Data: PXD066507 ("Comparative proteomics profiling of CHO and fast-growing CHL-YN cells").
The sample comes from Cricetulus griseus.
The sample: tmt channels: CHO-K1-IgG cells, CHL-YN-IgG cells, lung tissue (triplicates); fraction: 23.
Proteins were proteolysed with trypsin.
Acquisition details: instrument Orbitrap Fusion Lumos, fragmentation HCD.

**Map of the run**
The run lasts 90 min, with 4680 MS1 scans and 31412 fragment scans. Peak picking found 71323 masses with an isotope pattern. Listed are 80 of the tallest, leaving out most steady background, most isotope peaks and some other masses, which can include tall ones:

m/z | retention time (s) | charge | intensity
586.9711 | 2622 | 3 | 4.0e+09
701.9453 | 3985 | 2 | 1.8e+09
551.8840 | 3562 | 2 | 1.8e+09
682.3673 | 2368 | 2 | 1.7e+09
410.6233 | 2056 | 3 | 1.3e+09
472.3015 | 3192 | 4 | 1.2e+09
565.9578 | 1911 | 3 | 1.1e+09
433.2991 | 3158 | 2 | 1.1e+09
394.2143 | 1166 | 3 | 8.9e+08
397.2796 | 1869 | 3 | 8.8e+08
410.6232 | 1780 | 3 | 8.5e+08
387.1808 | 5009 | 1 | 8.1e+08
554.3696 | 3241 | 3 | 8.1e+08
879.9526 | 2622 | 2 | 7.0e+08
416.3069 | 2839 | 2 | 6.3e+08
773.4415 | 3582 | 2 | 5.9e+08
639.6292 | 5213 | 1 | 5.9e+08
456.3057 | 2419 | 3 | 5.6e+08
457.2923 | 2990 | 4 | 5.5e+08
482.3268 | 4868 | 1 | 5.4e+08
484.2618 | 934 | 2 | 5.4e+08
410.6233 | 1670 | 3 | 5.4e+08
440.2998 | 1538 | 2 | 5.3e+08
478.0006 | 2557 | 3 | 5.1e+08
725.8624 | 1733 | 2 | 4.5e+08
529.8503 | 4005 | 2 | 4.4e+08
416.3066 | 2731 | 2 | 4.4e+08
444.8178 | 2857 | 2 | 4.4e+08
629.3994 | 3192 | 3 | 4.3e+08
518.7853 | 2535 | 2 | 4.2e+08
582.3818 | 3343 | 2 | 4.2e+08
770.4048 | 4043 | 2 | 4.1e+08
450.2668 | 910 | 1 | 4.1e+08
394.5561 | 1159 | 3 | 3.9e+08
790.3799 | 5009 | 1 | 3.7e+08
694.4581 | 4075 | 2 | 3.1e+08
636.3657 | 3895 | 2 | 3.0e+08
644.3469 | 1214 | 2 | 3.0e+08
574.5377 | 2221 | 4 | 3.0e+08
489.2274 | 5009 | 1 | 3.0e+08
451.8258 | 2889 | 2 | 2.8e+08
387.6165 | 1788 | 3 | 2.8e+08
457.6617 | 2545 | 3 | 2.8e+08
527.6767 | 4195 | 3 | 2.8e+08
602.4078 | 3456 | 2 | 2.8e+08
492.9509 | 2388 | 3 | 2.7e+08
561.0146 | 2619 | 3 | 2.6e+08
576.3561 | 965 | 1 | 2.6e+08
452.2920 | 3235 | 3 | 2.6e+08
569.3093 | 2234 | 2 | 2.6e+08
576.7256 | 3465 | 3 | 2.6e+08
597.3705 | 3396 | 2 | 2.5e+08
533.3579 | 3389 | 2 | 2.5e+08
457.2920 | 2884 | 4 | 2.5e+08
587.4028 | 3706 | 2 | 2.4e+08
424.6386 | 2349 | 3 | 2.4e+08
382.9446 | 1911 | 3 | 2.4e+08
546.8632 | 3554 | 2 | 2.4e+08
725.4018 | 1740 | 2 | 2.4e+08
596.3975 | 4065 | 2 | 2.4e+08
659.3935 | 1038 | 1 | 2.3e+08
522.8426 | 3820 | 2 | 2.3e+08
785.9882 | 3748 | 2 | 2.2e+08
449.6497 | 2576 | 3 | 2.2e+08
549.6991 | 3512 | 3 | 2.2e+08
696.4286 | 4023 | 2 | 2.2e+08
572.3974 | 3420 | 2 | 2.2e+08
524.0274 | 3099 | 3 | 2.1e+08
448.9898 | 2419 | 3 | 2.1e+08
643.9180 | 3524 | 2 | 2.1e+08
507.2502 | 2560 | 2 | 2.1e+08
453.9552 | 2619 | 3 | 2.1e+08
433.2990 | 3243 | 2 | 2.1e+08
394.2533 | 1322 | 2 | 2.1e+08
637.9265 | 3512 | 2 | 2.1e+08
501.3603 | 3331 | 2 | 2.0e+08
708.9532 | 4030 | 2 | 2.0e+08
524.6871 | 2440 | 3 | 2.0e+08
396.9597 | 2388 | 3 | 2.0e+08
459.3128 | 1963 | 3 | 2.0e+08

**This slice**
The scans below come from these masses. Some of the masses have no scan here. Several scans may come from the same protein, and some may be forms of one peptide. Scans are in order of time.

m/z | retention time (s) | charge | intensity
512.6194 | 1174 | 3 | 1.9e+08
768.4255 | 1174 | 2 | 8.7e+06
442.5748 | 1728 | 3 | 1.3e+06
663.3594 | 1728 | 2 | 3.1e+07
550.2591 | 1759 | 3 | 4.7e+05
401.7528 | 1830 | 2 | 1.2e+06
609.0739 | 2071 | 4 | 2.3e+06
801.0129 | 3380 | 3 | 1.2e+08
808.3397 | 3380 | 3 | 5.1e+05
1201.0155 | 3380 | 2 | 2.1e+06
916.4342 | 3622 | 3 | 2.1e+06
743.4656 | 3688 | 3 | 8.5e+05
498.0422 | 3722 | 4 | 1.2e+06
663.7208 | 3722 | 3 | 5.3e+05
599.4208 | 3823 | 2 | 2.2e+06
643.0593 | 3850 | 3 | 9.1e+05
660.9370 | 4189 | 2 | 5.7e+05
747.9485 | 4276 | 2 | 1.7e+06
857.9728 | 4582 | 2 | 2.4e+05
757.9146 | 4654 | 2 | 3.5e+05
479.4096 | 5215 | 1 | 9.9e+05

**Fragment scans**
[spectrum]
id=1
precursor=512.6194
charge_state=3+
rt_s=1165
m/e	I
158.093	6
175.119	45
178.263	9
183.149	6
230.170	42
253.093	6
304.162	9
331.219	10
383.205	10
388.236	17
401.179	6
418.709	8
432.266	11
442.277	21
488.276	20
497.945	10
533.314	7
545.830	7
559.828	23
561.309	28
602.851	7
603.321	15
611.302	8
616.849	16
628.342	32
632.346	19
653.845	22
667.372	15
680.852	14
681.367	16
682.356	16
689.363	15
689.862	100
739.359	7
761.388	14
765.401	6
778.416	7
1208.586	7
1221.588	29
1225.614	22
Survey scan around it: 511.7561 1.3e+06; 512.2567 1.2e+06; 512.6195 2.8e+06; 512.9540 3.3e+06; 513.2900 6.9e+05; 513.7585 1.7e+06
Best hit: (tmt)-TTEAEK(tmt)NER - almost certain
Source protein: Moesin (Msn, A0A8C2N5H4)
Fragment matches: y1+ at 175.119, y2+ at 304.162, y4++ at 388.236, y6++ at 488.276, y8++ at 603.321, b1+ at 331.219, b2+ at 432.266, b3+ at 561.309, b4+ at 632.346, b5+ at 761.388, b6++ at 559.828, b7++ at 616.849, b8++ at 681.367, y1-NH3+ at 158.093, y3-NH3+ at 401.179, a3+ at 533.314, cleaved tag at 230.170

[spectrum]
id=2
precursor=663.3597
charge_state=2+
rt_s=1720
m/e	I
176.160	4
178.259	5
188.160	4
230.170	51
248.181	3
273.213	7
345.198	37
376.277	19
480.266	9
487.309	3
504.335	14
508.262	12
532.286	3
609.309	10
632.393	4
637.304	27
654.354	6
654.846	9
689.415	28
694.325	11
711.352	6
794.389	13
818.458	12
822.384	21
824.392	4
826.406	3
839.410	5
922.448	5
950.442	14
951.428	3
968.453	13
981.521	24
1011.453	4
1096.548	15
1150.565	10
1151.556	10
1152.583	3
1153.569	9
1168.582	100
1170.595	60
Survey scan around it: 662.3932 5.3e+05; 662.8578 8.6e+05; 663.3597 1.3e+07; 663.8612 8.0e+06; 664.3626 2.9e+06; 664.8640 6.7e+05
Best hit: (tmt)-DYEGQQK(tmt) - almost certain
Source protein: Fibrinogen alpha chain (H671_1g2036, A0A061INP8)
Fragment matches: y1+ at 376.277, y2+ at 504.335, y3+ at 632.393, y4+ at 689.415, y5+ at 818.458, y6+ at 981.521, b1+ at 345.198, b2+ at 508.262, b3+ at 637.304, b4+ at 694.325, b5+ at 822.384, b6+ at 950.442, y2-NH3+ at 487.309, a2+ at 480.266, a3+ at 609.309, a5+ at 794.389, a6+ at 922.448, precursor-H2O++ at 654.354, precursor-NH3++ at 654.846, cleaved tag at 230.170

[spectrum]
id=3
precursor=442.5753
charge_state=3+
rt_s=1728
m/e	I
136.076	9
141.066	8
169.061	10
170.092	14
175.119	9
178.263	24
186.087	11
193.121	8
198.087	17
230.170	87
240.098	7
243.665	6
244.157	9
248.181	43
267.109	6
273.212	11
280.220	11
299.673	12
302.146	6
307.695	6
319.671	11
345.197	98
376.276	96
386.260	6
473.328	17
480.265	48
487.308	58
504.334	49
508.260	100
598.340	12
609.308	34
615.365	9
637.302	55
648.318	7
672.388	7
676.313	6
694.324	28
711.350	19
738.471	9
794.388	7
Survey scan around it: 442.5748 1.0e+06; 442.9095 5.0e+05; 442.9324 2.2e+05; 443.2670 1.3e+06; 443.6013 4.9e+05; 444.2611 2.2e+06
Same neutral mass as scan 2, in a different charge state and at about the same time. The peaks in common include that scan's b1+, b2+, b3+, b4+, y1+ and y2+.
Best hit: (tmt)-DYEGQQK(tmt) - almost certain
Source protein: Fibrinogen alpha chain (H671_1g2036, A0A061INP8)
Fragment matches: y1+ at 376.276, y2+ at 504.334, b1+ at 345.197, b2+ at 508.260, b3+ at 637.302, b4+ at 694.324, y2-NH3+ at 487.308, y2-NH3++ at 244.157, y3-NH3+ at 615.365, y4-NH3+ at 672.388, b4-H2O+ at 676.313, a2+ at 480.265, a3+ at 609.308, int(GQ) at 186.087, Y immonium at 136.076, cleaved tag at 230.170

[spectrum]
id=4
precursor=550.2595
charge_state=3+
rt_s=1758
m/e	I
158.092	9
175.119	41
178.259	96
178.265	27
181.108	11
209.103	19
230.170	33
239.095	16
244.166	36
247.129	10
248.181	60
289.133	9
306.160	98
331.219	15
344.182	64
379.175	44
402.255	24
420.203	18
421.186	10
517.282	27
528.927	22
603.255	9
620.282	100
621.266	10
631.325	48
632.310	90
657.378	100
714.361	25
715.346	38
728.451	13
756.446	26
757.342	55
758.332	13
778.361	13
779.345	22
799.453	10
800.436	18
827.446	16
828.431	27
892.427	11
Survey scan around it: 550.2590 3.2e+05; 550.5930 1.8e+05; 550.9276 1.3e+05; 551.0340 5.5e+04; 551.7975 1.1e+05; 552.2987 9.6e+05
Best hit: (tmt)-TAN(deam)DM(ox)IHAENMR - almost certain
Source protein: Moesin (Msn, A0A8C2N5H4)
Fragment matches: y1+ at 175.119, y2+ at 306.160, y3+ at 420.203, y5+ at 620.282, y6+ at 757.342, y6++ at 379.175, b1+ at 331.219, b2+ at 402.255, b3+ at 517.282, b4+ at 632.310, b5+ at 779.345, b6+ at 892.427, y1-NH3+ at 158.092, y2-NH3+ at 289.133, y5-NH3+ at 603.255, b5-CH4SO+ at 715.346, b6-CH4SO+ at 828.431, precursor-CH4SO+++ at 528.927, int(HA-CO) at 181.108, int(HA) at 209.103, cleaved tag at 230.170

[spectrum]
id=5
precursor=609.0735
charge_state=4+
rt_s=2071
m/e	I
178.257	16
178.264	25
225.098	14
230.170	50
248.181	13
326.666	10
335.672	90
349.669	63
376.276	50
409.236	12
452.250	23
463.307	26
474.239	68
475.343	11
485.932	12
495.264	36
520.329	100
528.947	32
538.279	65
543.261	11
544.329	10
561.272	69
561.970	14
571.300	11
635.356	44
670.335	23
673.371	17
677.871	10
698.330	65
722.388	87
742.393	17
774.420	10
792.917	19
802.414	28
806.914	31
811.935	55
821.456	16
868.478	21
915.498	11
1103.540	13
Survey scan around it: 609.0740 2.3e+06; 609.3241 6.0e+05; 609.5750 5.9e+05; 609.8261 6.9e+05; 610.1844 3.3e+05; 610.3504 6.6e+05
Best hit: (tmt)-EDSHIGK(tmt)EEEVSDGSK(tmt) - almost certain
Source protein: Histone-lysine N-methyltransferase SETD2 (Setd2, A0A9J7FX75)
Fragment matches: y1+ at 376.276, y2+ at 463.307, y3+ at 520.329, y4+ at 635.356, y5+ at 722.388, y6+ at 821.456, y11++ at 811.935, y12++ at 868.478, b2+ at 474.239, b3+ at 561.272, b4+ at 698.330, b4++ at 349.669, b7+++ at 409.236, b8++ at 677.871, b8+++ at 452.250, b9++ at 742.393, b9+++ at 495.264, b10++ at 806.914, b10+++ at 538.279, b11+++ at 571.300, y10-H2O++ at 774.420, b3-H2O+ at 543.261, a4+ at 670.335, int(SH) at 225.098, int(GK(tmt)E) at 544.329, int(GK(tmt)EE) at 673.371, cleaved tag at 230.170

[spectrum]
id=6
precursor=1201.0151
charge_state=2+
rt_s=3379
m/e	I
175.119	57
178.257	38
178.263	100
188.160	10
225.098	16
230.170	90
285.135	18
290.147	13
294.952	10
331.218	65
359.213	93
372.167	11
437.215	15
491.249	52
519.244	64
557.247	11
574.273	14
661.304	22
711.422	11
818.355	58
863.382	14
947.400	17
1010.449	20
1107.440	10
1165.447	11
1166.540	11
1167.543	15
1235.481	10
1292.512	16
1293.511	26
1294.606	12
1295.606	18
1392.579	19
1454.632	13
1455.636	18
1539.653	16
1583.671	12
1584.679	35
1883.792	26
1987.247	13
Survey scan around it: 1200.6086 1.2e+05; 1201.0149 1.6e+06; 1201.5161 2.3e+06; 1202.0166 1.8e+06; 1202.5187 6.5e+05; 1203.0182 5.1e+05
Best hit: (tmt)-EC(cam)PSDEC(cam)GAGVFMASHFDR - almost certain
Source protein: Ubiquitin-ribosomal protein eS31 fusion protein (Rps27a, A0A9J7EV49)
Fragment matches: y1+ at 175.119, y2+ at 290.147, y3+ at 437.215, y4+ at 574.273, y5+ at 661.304, y7+ at 863.382, y8+ at 1010.449, y10+ at 1166.540, y12+ at 1294.606, y13+ at 1454.632, y14+ at 1583.671, b1+ at 359.213, b2+ at 519.244, b5+ at 818.355, b6+ at 947.400, b7+ at 1107.440, b9+ at 1235.481, b10+ at 1292.512, y4-NH3+ at 557.247, a1+ at 331.218, a2+ at 491.249, int(SH) at 225.098, int(HF) at 285.135, int(SHF) at 372.167, cleaved tag at 230.170, y10+ 13C at 1167.543, y12+ 13C at 1295.606, y13+ 13C at 1455.636

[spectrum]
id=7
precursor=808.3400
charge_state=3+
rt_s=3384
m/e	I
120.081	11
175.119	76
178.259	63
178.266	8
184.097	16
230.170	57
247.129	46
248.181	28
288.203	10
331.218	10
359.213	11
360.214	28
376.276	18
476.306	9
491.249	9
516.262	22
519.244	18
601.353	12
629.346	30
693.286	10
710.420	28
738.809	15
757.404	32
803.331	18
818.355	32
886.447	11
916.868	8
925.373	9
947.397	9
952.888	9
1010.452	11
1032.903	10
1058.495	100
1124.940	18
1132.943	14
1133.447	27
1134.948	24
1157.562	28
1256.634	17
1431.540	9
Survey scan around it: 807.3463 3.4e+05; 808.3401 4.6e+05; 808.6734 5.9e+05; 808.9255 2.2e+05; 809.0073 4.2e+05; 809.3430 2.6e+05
Best hit: no reliable match

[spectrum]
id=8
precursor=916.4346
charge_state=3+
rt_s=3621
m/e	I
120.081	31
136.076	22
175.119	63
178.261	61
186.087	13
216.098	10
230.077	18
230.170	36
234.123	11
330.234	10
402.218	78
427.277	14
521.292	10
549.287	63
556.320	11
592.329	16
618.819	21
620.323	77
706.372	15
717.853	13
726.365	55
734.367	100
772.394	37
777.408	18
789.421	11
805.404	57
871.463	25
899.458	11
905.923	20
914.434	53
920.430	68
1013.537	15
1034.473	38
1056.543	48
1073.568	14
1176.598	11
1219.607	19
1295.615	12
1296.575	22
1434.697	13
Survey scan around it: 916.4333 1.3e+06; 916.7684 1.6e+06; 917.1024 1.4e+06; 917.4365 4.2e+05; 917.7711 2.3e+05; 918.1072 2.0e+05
Best hit: (tmt)-GDFANAN(deam)NFDNTYGQVSEELRR - almost certain
Source protein: Fibrinogen alpha chain (H671_1g2036, A0A061INP8)
Fragment matches: y1+ at 175.119, y6+ at 789.421, y9+ at 1073.568, y10++ at 618.819, y12++ at 726.365, y15++ at 914.434, b2+ at 402.218, b3+ at 549.287, b4+ at 620.323, b5+ at 734.367, b6+ at 805.404, b7+ at 920.430, b8+ at 1034.473, b10+ at 1296.575, y3-NH3+ at 427.277, y4-NH3+ at 556.320, y6-NH3+ at 772.394, y7-NH3+ at 871.463, y9-NH3+ at 1056.543, y10-NH3+ at 1219.607, y12-NH3+ at 1434.697, y12-NH3++ at 717.853, y15-NH3++ at 905.923, a3+ at 521.292, a4+ at 592.329, a5+ at 706.372, a6+ at 777.408, int(AN) at 186.087, int(NT) at 216.098, int(N(deam)N) at 230.077, F immonium at 120.081, Y immonium at 136.076, cleaved tag at 230.170

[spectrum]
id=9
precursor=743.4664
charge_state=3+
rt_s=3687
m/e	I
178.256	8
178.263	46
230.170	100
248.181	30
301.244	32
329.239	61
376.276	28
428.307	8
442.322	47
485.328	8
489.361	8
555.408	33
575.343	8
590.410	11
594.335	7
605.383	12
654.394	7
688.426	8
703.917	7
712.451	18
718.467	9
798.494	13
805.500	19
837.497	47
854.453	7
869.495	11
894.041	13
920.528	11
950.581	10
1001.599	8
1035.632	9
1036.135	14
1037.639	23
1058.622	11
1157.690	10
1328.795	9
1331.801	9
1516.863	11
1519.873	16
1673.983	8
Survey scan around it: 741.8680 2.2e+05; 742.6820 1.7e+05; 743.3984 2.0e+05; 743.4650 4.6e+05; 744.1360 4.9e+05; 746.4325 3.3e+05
Best hit: (tmt)-VILPGLK(tmt)EDSQTLK(tmt) - almost certain
Source protein: Structural maintenance of chromosomes flexible hinge domain-containing protein 1 (Smchd1, A0A9J7F898)
Fragment matches: y1+ at 376.276, y2+ at 489.361, y3+ at 590.410, y4+ at 718.467, y5+ at 805.500, y6+ at 920.528, y8++ at 703.917, y11+ at 1673.983, y11++ at 837.497, y12++ at 894.041, y13++ at 950.581, b1+ at 329.239, b2+ at 442.322, b3+ at 555.408, b9++ at 712.451, a1+ at 301.244, int(PGLK(tmt)ED) at 869.495, cleaved tag at 230.170

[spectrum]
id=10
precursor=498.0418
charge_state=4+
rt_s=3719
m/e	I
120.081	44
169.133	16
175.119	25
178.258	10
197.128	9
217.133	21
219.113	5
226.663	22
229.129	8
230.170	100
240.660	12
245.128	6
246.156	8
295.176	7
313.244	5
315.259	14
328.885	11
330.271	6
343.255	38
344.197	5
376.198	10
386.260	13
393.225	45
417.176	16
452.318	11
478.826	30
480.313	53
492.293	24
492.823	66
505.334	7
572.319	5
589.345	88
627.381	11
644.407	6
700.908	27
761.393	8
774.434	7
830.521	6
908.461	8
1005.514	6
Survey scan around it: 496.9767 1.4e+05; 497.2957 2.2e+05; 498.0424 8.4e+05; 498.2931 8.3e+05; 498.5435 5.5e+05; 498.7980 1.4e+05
Best hit: (tmt)-LHFK(tmt)PFGDPVFAR - almost certain
Source protein: Structural maintenance of chromosomes flexible hinge domain-containing protein 1 (Smchd1, A0A9J7F898)
Fragment matches: y1+ at 175.119, y2+ at 246.156, y3+ at 393.225, y4+ at 492.293, y5+ at 589.345, y5++ at 295.176, y7+ at 761.393, y8+ at 908.461, y9+ at 1005.514, b1+ at 343.255, b2+ at 480.313, b2++ at 240.660, b3+ at 627.381, b4++ at 492.823, b4+++ at 328.885, b8++ at 700.908, y2-NH3+ at 229.129, y3-NH3+ at 376.198, y5-NH3+ at 572.319, a1+ at 315.259, a2+ at 452.318, int(PV-CO) at 169.133, int(PV) at 197.128, int(PF-CO) at 217.133, int(FA) at 219.113, int(PF) at 245.128, int(PVF) at 344.197, int(PFGD) at 417.176, int(FK(tmt)) at 505.334, F immonium at 120.081, cleaved tag at 230.170

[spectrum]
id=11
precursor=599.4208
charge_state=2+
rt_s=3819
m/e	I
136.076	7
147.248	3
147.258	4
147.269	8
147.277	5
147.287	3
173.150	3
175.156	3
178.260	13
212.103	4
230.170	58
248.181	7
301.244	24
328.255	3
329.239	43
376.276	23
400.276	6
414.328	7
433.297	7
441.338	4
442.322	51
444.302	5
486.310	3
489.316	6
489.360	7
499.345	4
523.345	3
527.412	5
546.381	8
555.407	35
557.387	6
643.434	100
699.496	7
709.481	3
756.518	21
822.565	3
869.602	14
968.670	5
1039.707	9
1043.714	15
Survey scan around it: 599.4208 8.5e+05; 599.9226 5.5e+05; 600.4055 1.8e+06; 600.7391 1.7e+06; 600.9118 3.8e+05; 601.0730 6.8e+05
Compared with scan 9, the neutral mass is about 1030.55 Da lighter. Shared peaks include that scan's b1+, b2+, b3+, y1+ and y2+. Moved by the same mass: scan 9's y11+ to 643.434 (y4+ here).
Best hit: (tmt)-VILPGLK(tmt) - almost certain
Source protein: Structural maintenance of chromosomes flexible hinge domain-containing protein 1 (Smchd1, A0A9J7F898)
Fragment matches: y1+ at 376.276, y2+ at 489.360, y3+ at 546.381, y4+ at 643.434, y5+ at 756.518, y6+ at 869.602, b1+ at 329.239, b2+ at 442.322, b3+ at 555.407, b5+ at 709.481, b6+ at 822.565, a1+ at 301.244, a2+ at 414.328, a3+ at 527.412, cleaved tag at 230.170

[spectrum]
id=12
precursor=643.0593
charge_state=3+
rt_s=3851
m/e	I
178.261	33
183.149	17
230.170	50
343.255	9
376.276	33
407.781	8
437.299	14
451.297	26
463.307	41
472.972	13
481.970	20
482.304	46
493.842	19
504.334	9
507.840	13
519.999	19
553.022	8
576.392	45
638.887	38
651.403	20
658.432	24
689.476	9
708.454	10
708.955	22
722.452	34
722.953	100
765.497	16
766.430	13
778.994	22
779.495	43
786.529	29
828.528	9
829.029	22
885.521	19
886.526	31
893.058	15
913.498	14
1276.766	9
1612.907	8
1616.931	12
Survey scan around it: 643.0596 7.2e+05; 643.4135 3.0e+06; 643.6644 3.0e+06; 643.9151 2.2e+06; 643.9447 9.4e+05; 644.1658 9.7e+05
Best hit: (tmt)-LK(tmt)NSLFDFQK(tmt) - almost certain
Source protein: Fibrinogen alpha chain (H671_1g2036, A0A061INP8)
Fragment matches: y1+ at 376.276, y2+ at 504.334, y3+ at 651.403, y4+ at 766.430, y5+ at 913.498, b1+ at 343.255, b3++ at 407.781, b4++ at 451.297, b5++ at 507.840, b7+ at 1276.766, b7++ at 638.887, cleaved tag at 230.170

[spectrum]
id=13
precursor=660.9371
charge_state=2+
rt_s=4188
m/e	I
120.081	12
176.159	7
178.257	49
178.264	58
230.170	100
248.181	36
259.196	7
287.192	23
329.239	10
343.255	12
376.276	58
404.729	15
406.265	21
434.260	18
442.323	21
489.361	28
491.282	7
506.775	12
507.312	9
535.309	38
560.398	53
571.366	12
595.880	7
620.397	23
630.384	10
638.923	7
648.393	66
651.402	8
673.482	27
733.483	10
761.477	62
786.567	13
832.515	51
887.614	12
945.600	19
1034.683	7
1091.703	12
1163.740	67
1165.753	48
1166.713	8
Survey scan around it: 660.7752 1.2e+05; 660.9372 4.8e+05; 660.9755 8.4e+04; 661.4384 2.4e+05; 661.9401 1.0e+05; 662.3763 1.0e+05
Best hit: (tmt)-GFTLIALK(tmt) - almost certain
Source protein: Spondin-1 (Spon1, A0A8C2MVB0)
Fragment matches: y1+ at 376.276, y2+ at 489.361, y3+ at 560.398, y4+ at 673.482, y5+ at 786.567, y6+ at 887.614, y7+ at 1034.683, b1+ at 287.192, b2+ at 434.260, b3+ at 535.309, b4+ at 648.393, b5+ at 761.477, b6+ at 832.515, b7+ at 945.600, b4-H2O+ at 630.384, a1+ at 259.196, a2+ at 406.265, a3+ at 507.312, a4+ at 620.397, a5+ at 733.483, F immonium at 120.081, cleaved tag at 230.170

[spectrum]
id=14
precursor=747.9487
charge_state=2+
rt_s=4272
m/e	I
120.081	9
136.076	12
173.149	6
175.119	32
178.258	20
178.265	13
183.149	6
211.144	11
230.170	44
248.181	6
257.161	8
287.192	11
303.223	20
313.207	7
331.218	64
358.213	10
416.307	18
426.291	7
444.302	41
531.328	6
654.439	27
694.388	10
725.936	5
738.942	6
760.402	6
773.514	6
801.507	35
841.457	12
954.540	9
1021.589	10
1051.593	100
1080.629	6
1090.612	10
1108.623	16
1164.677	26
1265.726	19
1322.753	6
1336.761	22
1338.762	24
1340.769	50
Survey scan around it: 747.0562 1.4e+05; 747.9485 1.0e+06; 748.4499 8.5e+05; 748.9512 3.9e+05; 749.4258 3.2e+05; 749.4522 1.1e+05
Best hit: (tmt)-TLPLFYGSIVR - almost certain
Source protein: Structural maintenance of chromosomes flexible hinge domain-containing protein 1 (Smchd1, A0A9J7F898)
Fragment matches: y1+ at 175.119, y5+ at 531.328, y6+ at 694.388, y7+ at 841.457, y8+ at 954.540, y9+ at 1051.593, y10+ at 1164.677, b1+ at 331.218, b2+ at 444.302, b4+ at 654.439, b5+ at 801.507, b7+ at 1021.589, b8+ at 1108.623, y2-NH3+ at 257.161, b2-H2O+ at 426.291, b8-H2O+ at 1090.612, a1+ at 303.223, a2+ at 416.307, a5+ at 773.514, a8+ at 1080.629, precursor-H2O++ at 738.942, int(LP-CO) at 183.149, int(LP) at 211.144, int(PLF) at 358.213, F immonium at 120.081, Y immonium at 136.076, cleaved tag at 230.170

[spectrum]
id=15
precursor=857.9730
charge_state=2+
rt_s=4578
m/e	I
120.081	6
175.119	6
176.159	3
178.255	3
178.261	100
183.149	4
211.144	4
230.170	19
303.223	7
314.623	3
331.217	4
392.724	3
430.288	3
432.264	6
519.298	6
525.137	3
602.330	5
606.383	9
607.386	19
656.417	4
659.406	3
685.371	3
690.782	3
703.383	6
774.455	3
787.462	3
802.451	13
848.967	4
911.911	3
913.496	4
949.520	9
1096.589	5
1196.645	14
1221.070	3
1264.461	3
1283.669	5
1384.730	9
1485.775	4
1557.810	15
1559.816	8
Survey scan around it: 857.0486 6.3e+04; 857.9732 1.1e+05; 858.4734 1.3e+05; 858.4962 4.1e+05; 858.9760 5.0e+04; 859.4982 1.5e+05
Best hit: (tmt)-TTSPSVFFPLFSR - almost certain
Source protein: Formin-like 1 (A0A8C2MPC9)
Fragment matches: y1+ at 175.119, y7+ at 913.496, y10+ at 1196.645, y11+ at 1283.669, y12+ at 1384.730, b1+ at 331.217, b2+ at 432.264, b3+ at 519.298, b5+ at 703.383, b6+ at 802.451, b7+ at 949.520, b8+ at 1096.589, y5-NH3+ at 602.330, b5-H2O+ at 685.371, a1+ at 303.223, a6+ at 774.455, precursor-H2O++ at 848.967, F immonium at 120.081, cleaved tag at 230.170

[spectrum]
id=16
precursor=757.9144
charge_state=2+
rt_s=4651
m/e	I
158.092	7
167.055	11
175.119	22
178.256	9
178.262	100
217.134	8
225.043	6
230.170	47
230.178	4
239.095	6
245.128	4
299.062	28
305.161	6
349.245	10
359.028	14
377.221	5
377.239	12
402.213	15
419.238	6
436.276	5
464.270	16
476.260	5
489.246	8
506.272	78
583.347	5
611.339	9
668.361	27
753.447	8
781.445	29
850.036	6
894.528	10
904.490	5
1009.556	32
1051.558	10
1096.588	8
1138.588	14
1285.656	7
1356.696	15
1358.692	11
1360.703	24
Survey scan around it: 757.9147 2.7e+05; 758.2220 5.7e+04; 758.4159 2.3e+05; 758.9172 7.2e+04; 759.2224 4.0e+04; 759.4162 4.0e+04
Best hit: (tmt)-FSFGLLDSPFR - almost certain
Source protein: Structural maintenance of chromosomes flexible hinge domain-containing protein 1 (Smchd1, A0A9J7F898)
Fragment matches: y1+ at 175.119, y3+ at 419.238, y4+ at 506.272, y8+ at 904.490, y9+ at 1051.558, y10+ at 1138.588, b1+ at 377.239, b2+ at 464.270, b3+ at 611.339, b4+ at 668.361, b5+ at 781.445, b6+ at 894.528, b7+ at 1009.556, b8+ at 1096.588, y1-NH3+ at 158.092, y2-NH3+ at 305.161, y3-NH3+ at 402.213, y4-NH3+ at 489.246, a1+ at 349.245, a2+ at 436.276, a3+ at 583.347, a5+ at 753.447, int(PF-CO) at 217.134, int(PF) at 245.128, cleaved tag at 230.170

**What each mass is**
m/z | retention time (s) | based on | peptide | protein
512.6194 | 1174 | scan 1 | (tmt)-TTEAEK(tmt)NER | Msn
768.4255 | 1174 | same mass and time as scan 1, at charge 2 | (tmt)-TTEAEK(tmt)NER | Msn
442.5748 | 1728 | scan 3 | (tmt)-DYEGQQK(tmt) | Fibrinogen alpha chain (A0A061INP8)
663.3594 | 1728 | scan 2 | (tmt)-DYEGQQK(tmt) | Fibrinogen alpha chain (A0A061INP8)
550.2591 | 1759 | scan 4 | (tmt)-TAN(deam)DM(ox)IHAENMR | Msn
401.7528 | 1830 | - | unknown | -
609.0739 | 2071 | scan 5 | (tmt)-EDSHIGK(tmt)EEEVSDGSK(tmt) | Setd2
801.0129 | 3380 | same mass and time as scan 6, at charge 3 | (tmt)-EC(cam)PSDEC(cam)GAGVFMASHFDR | Rps27a
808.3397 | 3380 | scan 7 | unknown | -
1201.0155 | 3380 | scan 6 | (tmt)-EC(cam)PSDEC(cam)GAGVFMASHFDR | Rps27a
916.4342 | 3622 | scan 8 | (tmt)-GDFANAN(deam)NFDNTYGQVSEELRR | Fibrinogen alpha chain (A0A061INP8)
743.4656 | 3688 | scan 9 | (tmt)-VILPGLK(tmt)EDSQTLK(tmt) | Smchd1
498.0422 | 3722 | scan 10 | (tmt)-LHFK(tmt)PFGDPVFAR | Smchd1
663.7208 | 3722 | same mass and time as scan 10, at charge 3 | (tmt)-LHFK(tmt)PFGDPVFAR | Smchd1
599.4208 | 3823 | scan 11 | (tmt)-VILPGLK(tmt) | Smchd1
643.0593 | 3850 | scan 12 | (tmt)-LK(tmt)NSLFDFQK(tmt) | Fibrinogen alpha chain (A0A061INP8)
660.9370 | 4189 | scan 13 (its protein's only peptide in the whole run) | (tmt)-GFTLIALK(tmt) | Spon1 (rests on one peptide)
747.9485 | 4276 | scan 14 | (tmt)-TLPLFYGSIVR | Smchd1
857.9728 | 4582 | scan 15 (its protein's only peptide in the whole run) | (tmt)-TTSPSVFFPLFSR | Formin-like 1 (A0A8C2MPC9) (rests on one peptide)
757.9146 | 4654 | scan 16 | (tmt)-FSFGLLDSPFR | Smchd1
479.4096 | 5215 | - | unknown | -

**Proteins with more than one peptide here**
- Scans 1 and 4: 2 peptides of Moesin (Msn, A0A8C2N5H4). These scans cover residues 509-517 and 539-550 of its 577 residues.
- Scans 2, 3, 8 and 12: 3 peptides of Fibrinogen alpha chain (H671_1g2036, A0A061INP8). These scans cover residues 539-548, 566-587 and 647-653 of its 1233 residues.
- Scans 9, 10, 11, 14 and 16: 5 peptides of Structural maintenance of chromosomes flexible hinge domain-containing protein 1 (Smchd1, A0A9J7F898). These scans cover residues 617-627, 823-833, 903-916 and 1796-1808 of its 2003 residues.